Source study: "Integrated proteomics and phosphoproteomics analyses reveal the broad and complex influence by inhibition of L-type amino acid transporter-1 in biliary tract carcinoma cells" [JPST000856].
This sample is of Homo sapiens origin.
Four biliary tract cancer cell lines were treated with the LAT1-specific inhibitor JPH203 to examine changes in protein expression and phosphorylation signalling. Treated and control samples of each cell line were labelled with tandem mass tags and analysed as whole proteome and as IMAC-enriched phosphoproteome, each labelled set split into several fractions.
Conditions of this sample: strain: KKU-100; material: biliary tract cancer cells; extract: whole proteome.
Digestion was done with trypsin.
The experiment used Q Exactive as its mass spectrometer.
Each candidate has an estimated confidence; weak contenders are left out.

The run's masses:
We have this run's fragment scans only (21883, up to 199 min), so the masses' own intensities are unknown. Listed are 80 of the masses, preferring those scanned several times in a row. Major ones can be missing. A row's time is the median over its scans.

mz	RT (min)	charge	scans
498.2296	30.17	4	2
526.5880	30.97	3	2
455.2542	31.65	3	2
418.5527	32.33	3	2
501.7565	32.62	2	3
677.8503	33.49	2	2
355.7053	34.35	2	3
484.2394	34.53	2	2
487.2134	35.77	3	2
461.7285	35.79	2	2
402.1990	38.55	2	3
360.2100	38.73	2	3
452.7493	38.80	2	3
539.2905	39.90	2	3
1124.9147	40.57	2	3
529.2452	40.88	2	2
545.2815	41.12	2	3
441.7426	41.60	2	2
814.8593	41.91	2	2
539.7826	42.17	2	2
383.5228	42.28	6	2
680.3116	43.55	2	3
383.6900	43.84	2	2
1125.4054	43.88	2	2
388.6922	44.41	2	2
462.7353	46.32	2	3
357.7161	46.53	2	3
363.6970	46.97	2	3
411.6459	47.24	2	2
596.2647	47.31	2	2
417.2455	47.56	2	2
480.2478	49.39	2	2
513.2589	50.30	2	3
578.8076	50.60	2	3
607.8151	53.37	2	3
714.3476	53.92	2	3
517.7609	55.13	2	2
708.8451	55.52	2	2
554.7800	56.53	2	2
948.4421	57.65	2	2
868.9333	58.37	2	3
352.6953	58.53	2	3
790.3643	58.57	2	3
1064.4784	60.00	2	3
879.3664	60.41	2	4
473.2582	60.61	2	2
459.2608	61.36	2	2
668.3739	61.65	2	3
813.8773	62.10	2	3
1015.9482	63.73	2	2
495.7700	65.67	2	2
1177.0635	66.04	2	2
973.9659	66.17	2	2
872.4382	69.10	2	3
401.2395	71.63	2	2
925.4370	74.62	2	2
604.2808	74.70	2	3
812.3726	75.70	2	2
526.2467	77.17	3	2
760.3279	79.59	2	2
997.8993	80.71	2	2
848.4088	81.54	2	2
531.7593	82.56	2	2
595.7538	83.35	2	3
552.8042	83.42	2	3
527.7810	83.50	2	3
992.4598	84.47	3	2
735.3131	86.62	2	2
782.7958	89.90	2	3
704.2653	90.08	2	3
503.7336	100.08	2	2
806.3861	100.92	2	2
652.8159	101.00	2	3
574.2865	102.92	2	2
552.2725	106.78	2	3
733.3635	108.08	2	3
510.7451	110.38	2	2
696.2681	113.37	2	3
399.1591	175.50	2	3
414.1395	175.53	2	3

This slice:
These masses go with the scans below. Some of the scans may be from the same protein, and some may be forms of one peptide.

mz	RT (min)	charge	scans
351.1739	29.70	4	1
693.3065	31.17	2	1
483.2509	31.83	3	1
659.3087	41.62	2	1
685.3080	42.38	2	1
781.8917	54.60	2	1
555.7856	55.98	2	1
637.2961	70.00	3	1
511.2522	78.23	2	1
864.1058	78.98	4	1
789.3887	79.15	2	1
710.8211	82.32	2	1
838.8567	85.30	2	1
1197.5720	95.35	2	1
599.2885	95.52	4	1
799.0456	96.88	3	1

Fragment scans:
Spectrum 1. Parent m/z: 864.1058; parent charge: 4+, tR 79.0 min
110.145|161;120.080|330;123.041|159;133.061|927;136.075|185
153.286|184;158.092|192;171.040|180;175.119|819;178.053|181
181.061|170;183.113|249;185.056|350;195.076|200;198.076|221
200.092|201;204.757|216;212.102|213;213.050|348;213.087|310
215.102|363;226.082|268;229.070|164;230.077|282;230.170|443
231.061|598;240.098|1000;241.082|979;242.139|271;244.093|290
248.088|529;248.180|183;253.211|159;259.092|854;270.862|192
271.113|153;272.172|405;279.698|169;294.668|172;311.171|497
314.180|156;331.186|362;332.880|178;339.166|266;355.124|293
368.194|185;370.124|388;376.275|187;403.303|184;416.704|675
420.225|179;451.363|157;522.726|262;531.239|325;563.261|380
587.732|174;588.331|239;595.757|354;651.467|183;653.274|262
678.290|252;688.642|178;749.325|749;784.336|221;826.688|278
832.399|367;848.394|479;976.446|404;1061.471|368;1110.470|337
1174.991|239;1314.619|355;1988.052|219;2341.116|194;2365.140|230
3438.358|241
Rank 1: [TMT6plex]-SRDEDNDEDEERLEEEEQNEEEEVDN, probability 90%
Labelled peaks:
133.061: y1
230.077: y2-H2O
230.170: cleaved tag
231.061: y2-NH3
248.088: y2
294.668: b3²⁺
416.704: b5²⁺
522.726: b7-NH3²⁺
531.239: b7²⁺
588.331: b3
595.757: b8²⁺
653.274: b9²⁺
832.399: b5
1061.471: b7
1110.470: b16²⁺
1174.991: b17²⁺

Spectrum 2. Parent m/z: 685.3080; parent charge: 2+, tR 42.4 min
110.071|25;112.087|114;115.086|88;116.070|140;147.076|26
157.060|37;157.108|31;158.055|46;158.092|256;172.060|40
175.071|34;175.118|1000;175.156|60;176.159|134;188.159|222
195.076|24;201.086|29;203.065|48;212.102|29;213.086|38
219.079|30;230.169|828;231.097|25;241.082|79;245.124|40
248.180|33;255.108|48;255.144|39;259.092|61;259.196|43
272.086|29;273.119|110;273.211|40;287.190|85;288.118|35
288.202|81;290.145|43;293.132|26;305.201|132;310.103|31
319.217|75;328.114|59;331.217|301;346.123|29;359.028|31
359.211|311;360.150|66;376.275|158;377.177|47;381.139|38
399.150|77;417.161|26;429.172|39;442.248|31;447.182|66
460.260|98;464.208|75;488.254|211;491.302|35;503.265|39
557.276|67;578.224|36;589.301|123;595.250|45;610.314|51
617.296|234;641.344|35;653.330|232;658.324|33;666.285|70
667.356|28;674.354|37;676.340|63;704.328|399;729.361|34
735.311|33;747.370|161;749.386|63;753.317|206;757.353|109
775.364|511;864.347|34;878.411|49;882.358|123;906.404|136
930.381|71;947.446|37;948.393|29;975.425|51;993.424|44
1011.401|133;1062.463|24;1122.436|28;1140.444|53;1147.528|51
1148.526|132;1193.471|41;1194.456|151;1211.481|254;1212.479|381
Rank 1: [TMT6plex]-EEESAMSSDR, probability 99%
Labelled peaks:
112.087: imm R-NH3
147.076: int(SS-CO)
157.060: int(SS-H2O)
157.108: y1-H2O
158.092: y1-NH3
175.071: int(SS)
175.118: y1
203.065: int(SD)
219.079: int(MS)
230.169: cleaved tag
231.097: int(EE-CO)
241.082: int(EE-H2O)
259.092: int(EE)
273.119: y2-NH3
288.118: int(ESA)
290.145: y2
328.114: int(EES-H2O)
331.217: a1
346.123: int(EES)
359.211: b1
360.150: y3-NH3
377.177: y3
417.161: int(EESA)
447.182: y4-NH3
460.260: a2
464.208: y4
488.254: b2
578.224: y5-NH3
589.301: a3
595.250: y5
617.296: b3
666.285: y6
704.328: b4
735.311: y7-H2O
747.370: a5
753.317: y7
757.353: b5-H2O
775.364: b5
864.347: y8-H2O
878.411: a6
882.358: y8
906.404: b6
975.425: b7-H2O
1011.401: y9
1062.463: b8-H2O

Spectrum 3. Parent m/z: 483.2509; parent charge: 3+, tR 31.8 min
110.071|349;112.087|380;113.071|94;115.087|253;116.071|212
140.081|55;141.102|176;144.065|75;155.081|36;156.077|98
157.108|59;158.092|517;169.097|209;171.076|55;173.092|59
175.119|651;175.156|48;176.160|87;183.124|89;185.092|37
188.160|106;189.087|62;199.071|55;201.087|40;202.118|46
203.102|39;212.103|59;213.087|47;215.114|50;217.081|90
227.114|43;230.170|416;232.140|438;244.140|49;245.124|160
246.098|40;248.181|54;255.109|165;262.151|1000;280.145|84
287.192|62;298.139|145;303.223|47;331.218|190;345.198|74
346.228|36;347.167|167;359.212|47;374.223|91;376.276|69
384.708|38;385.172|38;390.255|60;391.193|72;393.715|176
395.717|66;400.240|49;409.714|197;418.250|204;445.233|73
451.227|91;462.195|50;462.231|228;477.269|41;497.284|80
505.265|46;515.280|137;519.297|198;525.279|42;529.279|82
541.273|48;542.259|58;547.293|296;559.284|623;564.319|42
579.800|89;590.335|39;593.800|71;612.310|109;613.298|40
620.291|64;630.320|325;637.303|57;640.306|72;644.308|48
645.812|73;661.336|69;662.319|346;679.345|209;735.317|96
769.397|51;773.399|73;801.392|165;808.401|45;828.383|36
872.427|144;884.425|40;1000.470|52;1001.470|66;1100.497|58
Rank 1: [TMT6plex]-TSEDRAPAESR, probability 99%
Labelled peaks:
112.087: imm R-NH3
141.102: int(AP-CO)
157.108: y1-H2O
158.092: y1-NH3
169.097: int(AP)
173.092: int(AE-CO)
175.119: y1
189.087: int(SE-CO)
199.071: int(SE-H2O)
201.087: int(AE)
217.081: int(SE)
230.170: cleaved tag
244.140: y2-H2O
245.124: y2-NH3
262.151: y2
280.145: y5²⁺
298.139: int(PAE)
303.223: a1
331.218: b1
384.708: y7-H2O²⁺
385.172: int(PAES)
390.255: a2
391.193: y3
393.715: y7²⁺
400.240: b2-H2O
409.714: b5²⁺
418.250: b2
445.233: b6²⁺
451.227: y8²⁺
462.231: y4
519.297: a3
529.279: b8²⁺
541.273: y5-H2O
542.259: y5-NH3
547.293: b3
559.284: y5
593.800: b9²⁺
612.310: y6-H2O
613.298: y6-NH3
630.320: y6
644.308: b4-H2O
662.319: b4
769.397: y7-NH3
801.392: b5-NH3
872.427: b6-NH3
884.425: y8-NH3
1100.497: y10-NH3

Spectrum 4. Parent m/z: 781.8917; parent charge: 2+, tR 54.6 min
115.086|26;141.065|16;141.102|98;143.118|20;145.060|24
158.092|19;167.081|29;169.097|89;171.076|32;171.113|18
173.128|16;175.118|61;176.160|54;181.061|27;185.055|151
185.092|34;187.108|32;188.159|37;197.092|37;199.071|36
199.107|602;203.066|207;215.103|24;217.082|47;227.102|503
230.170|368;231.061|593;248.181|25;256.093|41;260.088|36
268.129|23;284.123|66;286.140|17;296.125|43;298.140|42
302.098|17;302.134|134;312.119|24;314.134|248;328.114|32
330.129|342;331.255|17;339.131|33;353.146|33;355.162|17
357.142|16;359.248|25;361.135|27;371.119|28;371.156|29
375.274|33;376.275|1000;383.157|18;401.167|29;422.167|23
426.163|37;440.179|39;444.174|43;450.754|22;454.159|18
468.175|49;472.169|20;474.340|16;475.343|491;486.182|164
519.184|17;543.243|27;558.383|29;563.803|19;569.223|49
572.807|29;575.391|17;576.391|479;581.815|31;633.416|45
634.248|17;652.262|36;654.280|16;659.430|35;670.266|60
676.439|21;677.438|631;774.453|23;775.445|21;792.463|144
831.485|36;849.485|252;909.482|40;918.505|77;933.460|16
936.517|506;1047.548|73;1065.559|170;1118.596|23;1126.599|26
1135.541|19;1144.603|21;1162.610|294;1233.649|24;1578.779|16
Rank 1: DDVAPESGDTTVK[TMT6plex], probability 99%
Labelled peaks:
141.102: int(AP-CO)
143.118: int(VA-CO)
145.060: int(SG)
169.097: int(AP)
171.113: int(VA)
187.108: int(DV-CO)
199.071: int(ES-H2O)
199.107: int(PE-CO)
203.066: a2
215.103: int(DV)
217.082: int(ES)
227.102: int(PE)
230.170: cleaved tag
231.061: b2
260.088: int(SGD)
286.140: int(DVA)
296.125: int(PES-H2O)
298.140: int(APE)
302.134: a3
312.119: b3-H2O
314.134: int(PES)
330.129: b3
359.248: y1-NH3
361.135: int(SGDT)
371.156: int(PESG)
376.275: y1
383.157: b4-H2O
401.167: b4
475.343: y2
486.182: int(PESGD)
558.383: y3-H2O
572.807: y9-H2O²⁺
576.391: y3
581.815: y9²⁺
659.430: y4-H2O
677.438: y4
774.453: y5-H2O
775.445: y5-NH3
792.463: y5
849.485: y6
918.505: y7-H2O
936.517: y7
1047.548: y8-H2O
1065.559: y8
1144.603: y9-H2O
1162.610: y9
1233.649: y10

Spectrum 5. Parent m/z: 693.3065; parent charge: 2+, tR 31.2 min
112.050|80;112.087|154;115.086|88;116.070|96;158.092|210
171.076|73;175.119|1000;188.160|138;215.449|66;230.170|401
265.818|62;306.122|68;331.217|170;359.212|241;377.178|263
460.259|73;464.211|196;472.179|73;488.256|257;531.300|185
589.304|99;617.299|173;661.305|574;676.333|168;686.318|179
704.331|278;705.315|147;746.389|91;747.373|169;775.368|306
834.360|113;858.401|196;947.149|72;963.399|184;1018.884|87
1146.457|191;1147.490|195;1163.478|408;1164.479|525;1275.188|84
Compared with scan 2, the neutral mass is about 16.00 Da heavier. The peaks in common include scan 2's b1, b2, b3, b4, b5, y1, y3 and y4.
Rank 1: [TMT6plex]-EEESAM[Oxidation]SSDR, probability 99%
Labelled peaks:
112.087: imm R-NH3
158.092: y1-NH3
175.119: y1
230.170: cleaved tag
331.217: a1
359.212: b1
377.178: y3
460.259: a2
464.211: y4
488.256: b2
589.304: a3
617.299: b3
661.305: prec-CH4SO²⁺
676.333: a4
686.318: b4-H2O
704.331: b4
705.315: y7-CH4SO
747.373: a5
775.368: b5
834.360: y8-CH4SO
858.401: b6-CH4SO
963.399: y9-CH4SO
1147.490: b9-CH4SO

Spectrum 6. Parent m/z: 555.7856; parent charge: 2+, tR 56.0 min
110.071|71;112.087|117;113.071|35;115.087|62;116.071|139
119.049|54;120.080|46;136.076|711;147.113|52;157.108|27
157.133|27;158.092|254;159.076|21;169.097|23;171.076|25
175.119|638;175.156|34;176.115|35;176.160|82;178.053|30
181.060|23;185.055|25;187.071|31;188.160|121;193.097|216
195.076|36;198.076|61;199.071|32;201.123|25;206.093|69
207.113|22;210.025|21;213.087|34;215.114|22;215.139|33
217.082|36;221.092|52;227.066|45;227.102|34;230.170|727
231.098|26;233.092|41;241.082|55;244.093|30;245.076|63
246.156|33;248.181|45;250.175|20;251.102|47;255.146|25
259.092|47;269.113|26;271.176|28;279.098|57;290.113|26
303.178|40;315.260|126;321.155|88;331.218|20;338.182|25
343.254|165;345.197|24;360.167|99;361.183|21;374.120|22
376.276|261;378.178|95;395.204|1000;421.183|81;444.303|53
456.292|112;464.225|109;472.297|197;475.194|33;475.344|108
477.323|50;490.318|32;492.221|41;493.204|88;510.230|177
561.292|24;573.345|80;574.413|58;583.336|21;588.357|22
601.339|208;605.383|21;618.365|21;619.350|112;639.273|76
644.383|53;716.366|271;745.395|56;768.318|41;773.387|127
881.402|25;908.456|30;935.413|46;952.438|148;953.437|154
Rank 1: [TMT6plex]-LEEN[Deamidated]GYR, probability 99%
Labelled peaks:
112.087: imm R-NH3
136.076: imm Y
157.108: y1-H2O
158.092: y1-NH3
175.119: y1
193.097: int(GY-CO)
217.082: int(EN[Deamidated]-CO)
221.092: int(GY)
227.066: int(EN[Deamidated]-H2O)
230.170: cleaved tag
231.098: int(EE-CO)
241.082: int(EE-H2O)
245.076: int(EN[Deamidated])
259.092: int(EE)
315.260: a1
321.155: y2-NH3
338.182: y2
343.254: b1
374.120: int(EEN[Deamidated])
378.178: y3-NH3
395.204: y3
444.303: a2
472.297: b2
492.221: y4-H2O
493.204: y4-NH3
510.230: y4
573.345: a3
601.339: b3
639.273: y5
716.366: b4
745.395: a5
768.318: y6
773.387: b5

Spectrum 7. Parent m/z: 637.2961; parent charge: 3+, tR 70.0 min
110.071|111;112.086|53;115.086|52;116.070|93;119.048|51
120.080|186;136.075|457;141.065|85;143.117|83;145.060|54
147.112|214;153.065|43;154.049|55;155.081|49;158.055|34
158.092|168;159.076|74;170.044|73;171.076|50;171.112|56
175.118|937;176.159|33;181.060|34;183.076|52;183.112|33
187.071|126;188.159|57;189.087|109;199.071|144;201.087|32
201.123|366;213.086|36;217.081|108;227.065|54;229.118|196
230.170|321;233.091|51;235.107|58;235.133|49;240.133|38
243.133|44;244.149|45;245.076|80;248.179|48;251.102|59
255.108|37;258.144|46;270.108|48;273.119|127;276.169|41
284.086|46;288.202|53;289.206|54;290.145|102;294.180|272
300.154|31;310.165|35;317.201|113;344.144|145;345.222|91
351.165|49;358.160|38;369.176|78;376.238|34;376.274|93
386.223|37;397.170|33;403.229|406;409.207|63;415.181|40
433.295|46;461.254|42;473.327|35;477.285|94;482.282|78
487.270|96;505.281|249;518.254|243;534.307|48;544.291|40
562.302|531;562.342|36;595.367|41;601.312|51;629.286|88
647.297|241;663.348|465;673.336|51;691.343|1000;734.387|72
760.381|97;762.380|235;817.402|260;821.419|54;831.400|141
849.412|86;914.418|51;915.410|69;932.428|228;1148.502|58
Rank 1: [TMT6plex]-SSTGEASEN[Deamidated]GLEDIDR, probability 99%
Labelled peaks:
112.086: imm R-NH3
141.065: int(TG-H2O)
143.117: int(GL-CO)
158.092: y1-NH3
159.076: int(TG)
171.076: int(ST-H2O)
171.112: int(GL)
175.118: y1
183.076: int(EA-H2O)
187.071: int(GE)
189.087: int(ST)
199.071: int(SE-H2O)
201.087: int(EA)
201.123: int(DI-CO)
217.081: int(SE)
227.065: int(EN[Deamidated]-H2O)
229.118: int(DI)
230.170: cleaved tag
243.133: int(LE)
245.076: int(EN[Deamidated])
273.119: y2-NH3
289.206: a1
290.145: y2
300.154: int(GLE)
317.201: b1
344.144: int(DID)
358.160: int(LED)
376.238: a2
386.223: b2-H2O
403.229: y3
409.207: y7²⁺
415.181: int(EN[Deamidated]GL)
477.285: a3
487.270: b3-H2O
505.281: b3
518.254: y4
534.307: a4
544.291: b4-H2O
562.302: b4
629.286: y5-H2O
647.297: y5
663.348: a5
673.336: b5-H2O
691.343: b5
734.387: a6
760.381: y6
762.380: b6
817.402: y7
821.419: a7
831.400: b7-H2O
849.412: b7
914.418: y8-H2O
915.410: y8-NH3
932.428: y8
1148.502: y10

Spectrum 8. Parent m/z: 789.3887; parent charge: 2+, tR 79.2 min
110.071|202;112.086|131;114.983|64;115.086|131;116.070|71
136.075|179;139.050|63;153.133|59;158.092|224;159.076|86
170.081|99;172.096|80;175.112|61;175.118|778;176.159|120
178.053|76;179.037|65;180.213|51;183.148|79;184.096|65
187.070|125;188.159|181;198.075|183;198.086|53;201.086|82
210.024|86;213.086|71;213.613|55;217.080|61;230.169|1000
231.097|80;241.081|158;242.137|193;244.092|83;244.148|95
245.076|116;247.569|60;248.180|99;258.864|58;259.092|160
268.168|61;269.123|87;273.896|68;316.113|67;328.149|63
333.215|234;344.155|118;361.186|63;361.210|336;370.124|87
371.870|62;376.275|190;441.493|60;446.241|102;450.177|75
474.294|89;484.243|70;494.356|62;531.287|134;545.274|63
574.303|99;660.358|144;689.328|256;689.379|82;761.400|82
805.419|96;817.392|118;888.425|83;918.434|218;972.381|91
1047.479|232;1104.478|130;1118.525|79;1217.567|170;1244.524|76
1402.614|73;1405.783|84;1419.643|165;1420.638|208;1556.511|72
Rank 1: [TMT6plex]-MLGEEEEAVGER, probability 99%
Labelled peaks:
112.086: imm R-NH3
158.092: y1-NH3
175.118: y1
230.169: cleaved tag
316.113: int(GEE)
333.215: a1
344.155: y3-NH3
361.186: y3
361.210: b1
474.294: b2
531.287: y5
660.358: b4
918.434: b6
1047.479: b7
1104.478: y10
1118.525: b8
1217.567: y11

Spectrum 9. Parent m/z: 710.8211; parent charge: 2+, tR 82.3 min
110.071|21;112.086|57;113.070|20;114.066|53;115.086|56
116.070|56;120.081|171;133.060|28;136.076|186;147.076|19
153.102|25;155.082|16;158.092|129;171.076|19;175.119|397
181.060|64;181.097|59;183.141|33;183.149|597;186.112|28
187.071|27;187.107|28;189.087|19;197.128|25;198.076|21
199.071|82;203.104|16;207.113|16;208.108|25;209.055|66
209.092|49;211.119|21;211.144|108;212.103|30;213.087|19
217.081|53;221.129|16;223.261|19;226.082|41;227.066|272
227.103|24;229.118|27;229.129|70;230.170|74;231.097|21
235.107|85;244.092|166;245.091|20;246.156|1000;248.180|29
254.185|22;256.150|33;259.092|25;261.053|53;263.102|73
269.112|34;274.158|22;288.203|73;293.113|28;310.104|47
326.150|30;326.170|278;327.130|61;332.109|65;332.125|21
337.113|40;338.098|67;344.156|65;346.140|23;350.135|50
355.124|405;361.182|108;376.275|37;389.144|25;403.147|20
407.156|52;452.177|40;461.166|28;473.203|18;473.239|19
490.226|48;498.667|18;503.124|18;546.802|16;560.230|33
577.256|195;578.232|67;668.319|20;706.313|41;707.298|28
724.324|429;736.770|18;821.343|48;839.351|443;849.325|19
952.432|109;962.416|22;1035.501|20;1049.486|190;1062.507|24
Rank 1: unknown

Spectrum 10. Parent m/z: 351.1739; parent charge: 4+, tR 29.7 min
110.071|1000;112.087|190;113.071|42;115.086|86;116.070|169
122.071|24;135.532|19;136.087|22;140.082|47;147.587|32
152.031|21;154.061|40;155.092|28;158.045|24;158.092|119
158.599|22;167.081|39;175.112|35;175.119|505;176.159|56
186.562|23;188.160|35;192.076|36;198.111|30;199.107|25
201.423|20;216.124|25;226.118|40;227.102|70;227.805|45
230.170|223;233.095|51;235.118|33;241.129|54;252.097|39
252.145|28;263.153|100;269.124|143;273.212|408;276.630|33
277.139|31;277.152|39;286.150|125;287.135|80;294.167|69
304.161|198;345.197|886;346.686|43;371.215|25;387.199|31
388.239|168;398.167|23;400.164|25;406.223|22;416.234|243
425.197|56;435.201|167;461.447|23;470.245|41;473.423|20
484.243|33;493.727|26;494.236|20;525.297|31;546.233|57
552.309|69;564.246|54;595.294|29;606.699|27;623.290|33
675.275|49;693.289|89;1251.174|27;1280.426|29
Rank 1: [TMT6plex]-N[Deamidated]AHREEMER, probability 99%
Labelled peaks:
110.071: imm H
112.087: imm R-NH3
158.092: y1-NH3
175.119: y1
230.170: cleaved tag
277.152: b3²⁺
286.150: y2-H2O
287.135: y2-NH3
294.167: int(HR)
304.161: y2
345.197: b1
346.686: b4-NH3²⁺
388.239: a2
416.234: b2
425.197: y6²⁺
435.201: y3
484.243: b6²⁺
493.727: y7²⁺
525.297: a3
546.233: y4-H2O
564.246: y4
675.275: y5-H2O
693.289: y5

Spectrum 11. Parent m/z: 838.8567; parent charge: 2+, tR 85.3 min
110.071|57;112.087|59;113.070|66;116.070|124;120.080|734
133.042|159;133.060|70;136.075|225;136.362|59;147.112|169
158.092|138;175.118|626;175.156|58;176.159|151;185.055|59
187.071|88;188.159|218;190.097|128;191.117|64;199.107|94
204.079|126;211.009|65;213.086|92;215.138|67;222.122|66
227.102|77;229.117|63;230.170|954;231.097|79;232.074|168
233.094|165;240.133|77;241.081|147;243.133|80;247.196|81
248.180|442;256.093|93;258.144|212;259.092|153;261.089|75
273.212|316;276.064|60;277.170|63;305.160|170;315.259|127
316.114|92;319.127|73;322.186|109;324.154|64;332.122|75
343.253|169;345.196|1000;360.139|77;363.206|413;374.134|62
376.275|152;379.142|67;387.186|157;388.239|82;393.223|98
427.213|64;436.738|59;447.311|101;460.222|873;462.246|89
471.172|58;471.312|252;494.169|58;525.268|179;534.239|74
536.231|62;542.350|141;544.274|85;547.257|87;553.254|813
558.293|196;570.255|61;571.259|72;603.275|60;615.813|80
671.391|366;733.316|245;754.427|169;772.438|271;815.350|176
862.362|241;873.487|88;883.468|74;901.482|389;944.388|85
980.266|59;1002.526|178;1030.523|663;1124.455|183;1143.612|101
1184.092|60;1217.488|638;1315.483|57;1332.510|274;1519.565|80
Rank 1: [TMT6plex]-N[Deamidated]N[Deamidated]SGEEFDC[Carbamidomethyl]AFR, probability 99%
Labelled peaks:
112.087: imm R-NH3
120.080: imm F
133.042: imm C(cam)
158.092: y1-NH3
175.118: y1
230.170: cleaved tag
305.160: y2-NH3
316.114: int(GEE)
322.186: y2
345.196: b1
379.142: int(C[Carbamidomethyl]AF)
393.223: y3
460.222: b2
494.169: int(FDC[Carbamidomethyl]A)
536.231: y4-NH3
547.257: b3
553.254: y4
733.316: b5
815.350: y6
862.362: b6
944.388: y7
1124.455: b8
1217.488: y10
1315.483: y11-NH3
1332.510: y11

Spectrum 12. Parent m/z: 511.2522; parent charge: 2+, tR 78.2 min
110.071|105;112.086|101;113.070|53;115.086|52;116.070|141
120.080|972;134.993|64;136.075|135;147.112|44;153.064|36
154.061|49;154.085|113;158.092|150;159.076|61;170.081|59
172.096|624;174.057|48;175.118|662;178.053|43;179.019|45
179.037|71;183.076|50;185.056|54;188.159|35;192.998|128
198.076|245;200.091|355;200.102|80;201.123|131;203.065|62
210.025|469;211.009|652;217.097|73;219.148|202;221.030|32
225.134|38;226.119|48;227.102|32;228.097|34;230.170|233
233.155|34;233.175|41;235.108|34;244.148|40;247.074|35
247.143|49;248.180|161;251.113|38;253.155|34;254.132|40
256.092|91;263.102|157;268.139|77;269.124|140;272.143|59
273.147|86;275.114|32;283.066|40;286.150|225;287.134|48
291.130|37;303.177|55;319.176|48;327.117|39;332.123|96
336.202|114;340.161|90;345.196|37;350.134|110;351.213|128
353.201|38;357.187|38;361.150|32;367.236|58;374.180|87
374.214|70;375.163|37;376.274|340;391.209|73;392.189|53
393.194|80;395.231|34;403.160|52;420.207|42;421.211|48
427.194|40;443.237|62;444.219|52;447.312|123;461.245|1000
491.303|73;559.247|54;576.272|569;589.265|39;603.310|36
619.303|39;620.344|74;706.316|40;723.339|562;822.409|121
Rank 1: unassigned

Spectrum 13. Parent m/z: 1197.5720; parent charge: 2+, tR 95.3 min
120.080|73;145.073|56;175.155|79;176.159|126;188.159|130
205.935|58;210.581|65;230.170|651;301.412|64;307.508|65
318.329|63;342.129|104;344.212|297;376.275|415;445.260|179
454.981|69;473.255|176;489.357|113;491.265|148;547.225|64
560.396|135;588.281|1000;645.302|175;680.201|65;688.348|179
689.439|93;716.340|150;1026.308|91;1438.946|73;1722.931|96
Rank 1: [TMT6plex]-NEN[Deamidated]GAPEDEENFEEAIK[TMT6plex], probability 99%
Labelled peaks:
120.080: imm F
230.170: cleaved tag
342.129: int(PED)
344.212: b1
376.275: y1
445.260: a2
473.255: b2
489.357: y2
560.396: y3
588.281: b3
645.302: b4
688.348: a5
689.439: y4
716.340: b5

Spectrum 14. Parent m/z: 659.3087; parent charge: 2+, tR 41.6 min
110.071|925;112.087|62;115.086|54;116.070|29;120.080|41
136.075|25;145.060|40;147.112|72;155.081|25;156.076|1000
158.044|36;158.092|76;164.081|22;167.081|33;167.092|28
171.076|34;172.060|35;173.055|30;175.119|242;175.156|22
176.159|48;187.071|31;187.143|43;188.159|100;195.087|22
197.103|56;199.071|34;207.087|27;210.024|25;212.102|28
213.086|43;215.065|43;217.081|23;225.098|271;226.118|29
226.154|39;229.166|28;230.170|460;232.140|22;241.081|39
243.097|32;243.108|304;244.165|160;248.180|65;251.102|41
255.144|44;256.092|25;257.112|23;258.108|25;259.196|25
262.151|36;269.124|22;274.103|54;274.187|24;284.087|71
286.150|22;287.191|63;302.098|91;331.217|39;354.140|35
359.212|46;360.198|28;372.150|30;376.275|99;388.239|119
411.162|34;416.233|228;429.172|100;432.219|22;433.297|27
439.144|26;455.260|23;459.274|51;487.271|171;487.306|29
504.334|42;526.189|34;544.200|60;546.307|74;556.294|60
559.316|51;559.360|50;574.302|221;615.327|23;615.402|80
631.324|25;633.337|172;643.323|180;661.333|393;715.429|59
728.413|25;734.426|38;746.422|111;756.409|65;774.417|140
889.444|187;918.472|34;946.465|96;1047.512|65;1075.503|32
Rank 1: [TMT6plex]-GEASSLN[Deamidated]GESH, probability 99%
Labelled peaks:
110.071: imm H
145.060: int(N[Deamidated]G-CO)
156.076: y1
173.055: int(N[Deamidated]G)
187.071: int(GE)
199.071: int(ES-H2O)
217.081: int(ES)
225.098: y2-H2O
230.170: cleaved tag
243.108: y2
256.092: int(GES-H2O)
259.196: a1
274.103: int(GES)
284.087: int(N[Deamidated]GE-H2O)
287.191: b1
302.098: int(N[Deamidated]GE)
354.140: y3-H2O
372.150: y3
388.239: a2
411.162: y4-H2O
416.233: b2
429.172: y4
459.274: a3
487.271: b3
526.189: y5-H2O
544.200: y5
546.307: a4
556.294: b4-H2O
574.302: b4
633.337: a5
643.323: b5-H2O
661.333: b5
746.422: a6
756.409: b6-H2O
774.417: b6
889.444: b7
918.472: a8
946.465: b8
1047.512: a9
1075.503: b9

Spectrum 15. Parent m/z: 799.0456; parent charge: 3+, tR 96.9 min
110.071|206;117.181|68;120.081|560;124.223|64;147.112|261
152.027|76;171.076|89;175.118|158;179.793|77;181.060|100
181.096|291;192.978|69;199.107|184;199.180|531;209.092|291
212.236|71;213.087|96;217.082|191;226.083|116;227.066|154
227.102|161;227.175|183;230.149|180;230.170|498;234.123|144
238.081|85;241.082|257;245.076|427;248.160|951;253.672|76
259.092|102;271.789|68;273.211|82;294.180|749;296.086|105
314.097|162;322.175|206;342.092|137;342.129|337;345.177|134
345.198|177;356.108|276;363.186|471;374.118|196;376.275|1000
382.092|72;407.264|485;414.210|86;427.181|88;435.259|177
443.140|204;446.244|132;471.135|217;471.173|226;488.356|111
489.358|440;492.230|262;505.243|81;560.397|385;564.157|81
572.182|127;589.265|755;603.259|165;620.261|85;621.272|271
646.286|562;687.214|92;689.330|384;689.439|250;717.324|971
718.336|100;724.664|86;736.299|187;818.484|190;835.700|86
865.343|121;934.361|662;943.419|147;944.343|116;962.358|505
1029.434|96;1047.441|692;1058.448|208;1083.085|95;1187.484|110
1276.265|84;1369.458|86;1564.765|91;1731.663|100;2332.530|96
Against scan 13, the neutral mass is about 0.99 Da heavier. Recurring here: that scan's y1, y2, y3 and y4. Shifted by that mass: scan 13's b1 to 345.198, b3 to 589.265, b4 to 646.286, b5 to 717.324.
Rank 1: [TMT6plex]-N[Deamidated]EN[Deamidated]GAPEDEENFEEAIK[TMT6plex], probability 99%
Labelled peaks:
120.081: imm F
230.170: cleaved tag
342.129: int(PED)
345.198: b1
356.108: int(EDE-H2O)
374.118: int(EDE)
376.275: y1
446.244: a2
471.173: int(PEDE)
489.358: y2
560.397: y3
589.265: b3
646.286: b4
689.330: a5
689.439: y4
717.324: b5
718.336: y10-NH3²⁺
818.484: y5
943.419: b7
1058.448: b8
1187.484: b9

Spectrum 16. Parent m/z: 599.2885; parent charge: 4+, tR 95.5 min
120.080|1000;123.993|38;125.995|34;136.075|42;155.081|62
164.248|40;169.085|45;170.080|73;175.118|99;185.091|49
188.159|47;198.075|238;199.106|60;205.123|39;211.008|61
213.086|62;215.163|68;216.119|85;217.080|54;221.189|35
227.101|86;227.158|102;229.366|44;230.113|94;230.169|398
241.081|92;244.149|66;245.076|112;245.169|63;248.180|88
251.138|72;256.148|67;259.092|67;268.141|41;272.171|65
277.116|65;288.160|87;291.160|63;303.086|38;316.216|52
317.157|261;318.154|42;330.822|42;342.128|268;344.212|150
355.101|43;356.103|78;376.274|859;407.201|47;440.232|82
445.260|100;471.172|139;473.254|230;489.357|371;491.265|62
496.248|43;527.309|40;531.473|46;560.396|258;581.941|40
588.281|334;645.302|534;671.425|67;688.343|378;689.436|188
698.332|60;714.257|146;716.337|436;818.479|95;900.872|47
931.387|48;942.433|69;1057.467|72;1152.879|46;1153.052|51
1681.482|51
Same neutral mass as scan 13, at another charge and at about the same time. Recurring here: scan 13's b2, b3, b4, b5, y1, y2, y3 and y4.
Rank 1: [TMT6plex]-NEN[Deamidated]GAPEDEENFEEAIK[TMT6plex], probability 99%
Labelled peaks:
120.080: imm F
199.106: int(PE-CO)
217.080: int(EN[Deamidated]-CO)
227.101: int(PE)
230.169: cleaved tag
241.081: int(EE-H2O)
245.076: int(EN[Deamidated])
259.092: int(EE)
277.116: int(FE)
316.216: a1
342.128: int(PED)
344.212: b1
376.274: y1
445.260: a2
471.172: int(PEDE)
473.254: b2
489.357: y2
560.396: y3
588.281: b3
645.302: b4
671.425: y4-H2O
688.343: a5
689.436: y4
698.332: b5-H2O
714.257: int(PEDEEN)
716.337: b5
818.479: y5
942.433: b7
1057.467: b8

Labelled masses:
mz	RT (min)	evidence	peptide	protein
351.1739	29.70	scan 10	[TMT6plex]-N[Deamidated]AHREEMER	MPRIP
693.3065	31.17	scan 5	[TMT6plex]-EEESAM[Oxidation]SSDR	MPRIP
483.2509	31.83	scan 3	[TMT6plex]-TSEDRAPAESR	PPFIBP1
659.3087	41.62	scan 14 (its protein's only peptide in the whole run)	[TMT6plex]-GEASSLN[Deamidated]GESH	YAF2 (rests on one peptide)
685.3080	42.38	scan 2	[TMT6plex]-EEESAMSSDR	MPRIP
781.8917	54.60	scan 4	DDVAPESGDTTVK[TMT6plex]	RSL1D1
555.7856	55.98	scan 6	[TMT6plex]-LEEN[Deamidated]GYR	OSBP
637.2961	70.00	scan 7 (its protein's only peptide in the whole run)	[TMT6plex]-SSTGEASEN[Deamidated]GLEDIDR	TCF25 (rests on one peptide)
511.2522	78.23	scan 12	unknown	-
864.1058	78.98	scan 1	[TMT6plex]-SRDEDNDEDEERLEEEEQNEEEEVDN	POLE3
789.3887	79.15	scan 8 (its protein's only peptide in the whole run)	[TMT6plex]-MLGEEEEAVGER	TAOK2 (rests on one peptide)
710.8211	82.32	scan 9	unknown	-
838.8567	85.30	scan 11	[TMT6plex]-N[Deamidated]N[Deamidated]SGEEFDC[Carbamidomethyl]AFR	NSUN2
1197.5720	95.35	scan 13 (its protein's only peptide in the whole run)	[TMT6plex]-NEN[Deamidated]GAPEDEENFEEAIK[TMT6plex]	NAE1 (rests on one peptide)
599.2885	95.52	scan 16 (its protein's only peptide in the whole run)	[TMT6plex]-NEN[Deamidated]GAPEDEENFEEAIK[TMT6plex]	NAE1 (rests on one peptide)
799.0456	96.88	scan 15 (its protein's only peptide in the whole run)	[TMT6plex]-N[Deamidated]EN[Deamidated]GAPEDEENFEEAIK[TMT6plex]	NAE1 (rests on one peptide)

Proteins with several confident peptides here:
- Scans 2, 5 and 10: 2 peptides of Myosin phosphatase Rho-interacting protein (MPRIP, Q6WCQ1). These scans cover residues 245-254 and 777-785 of its 1025 residues.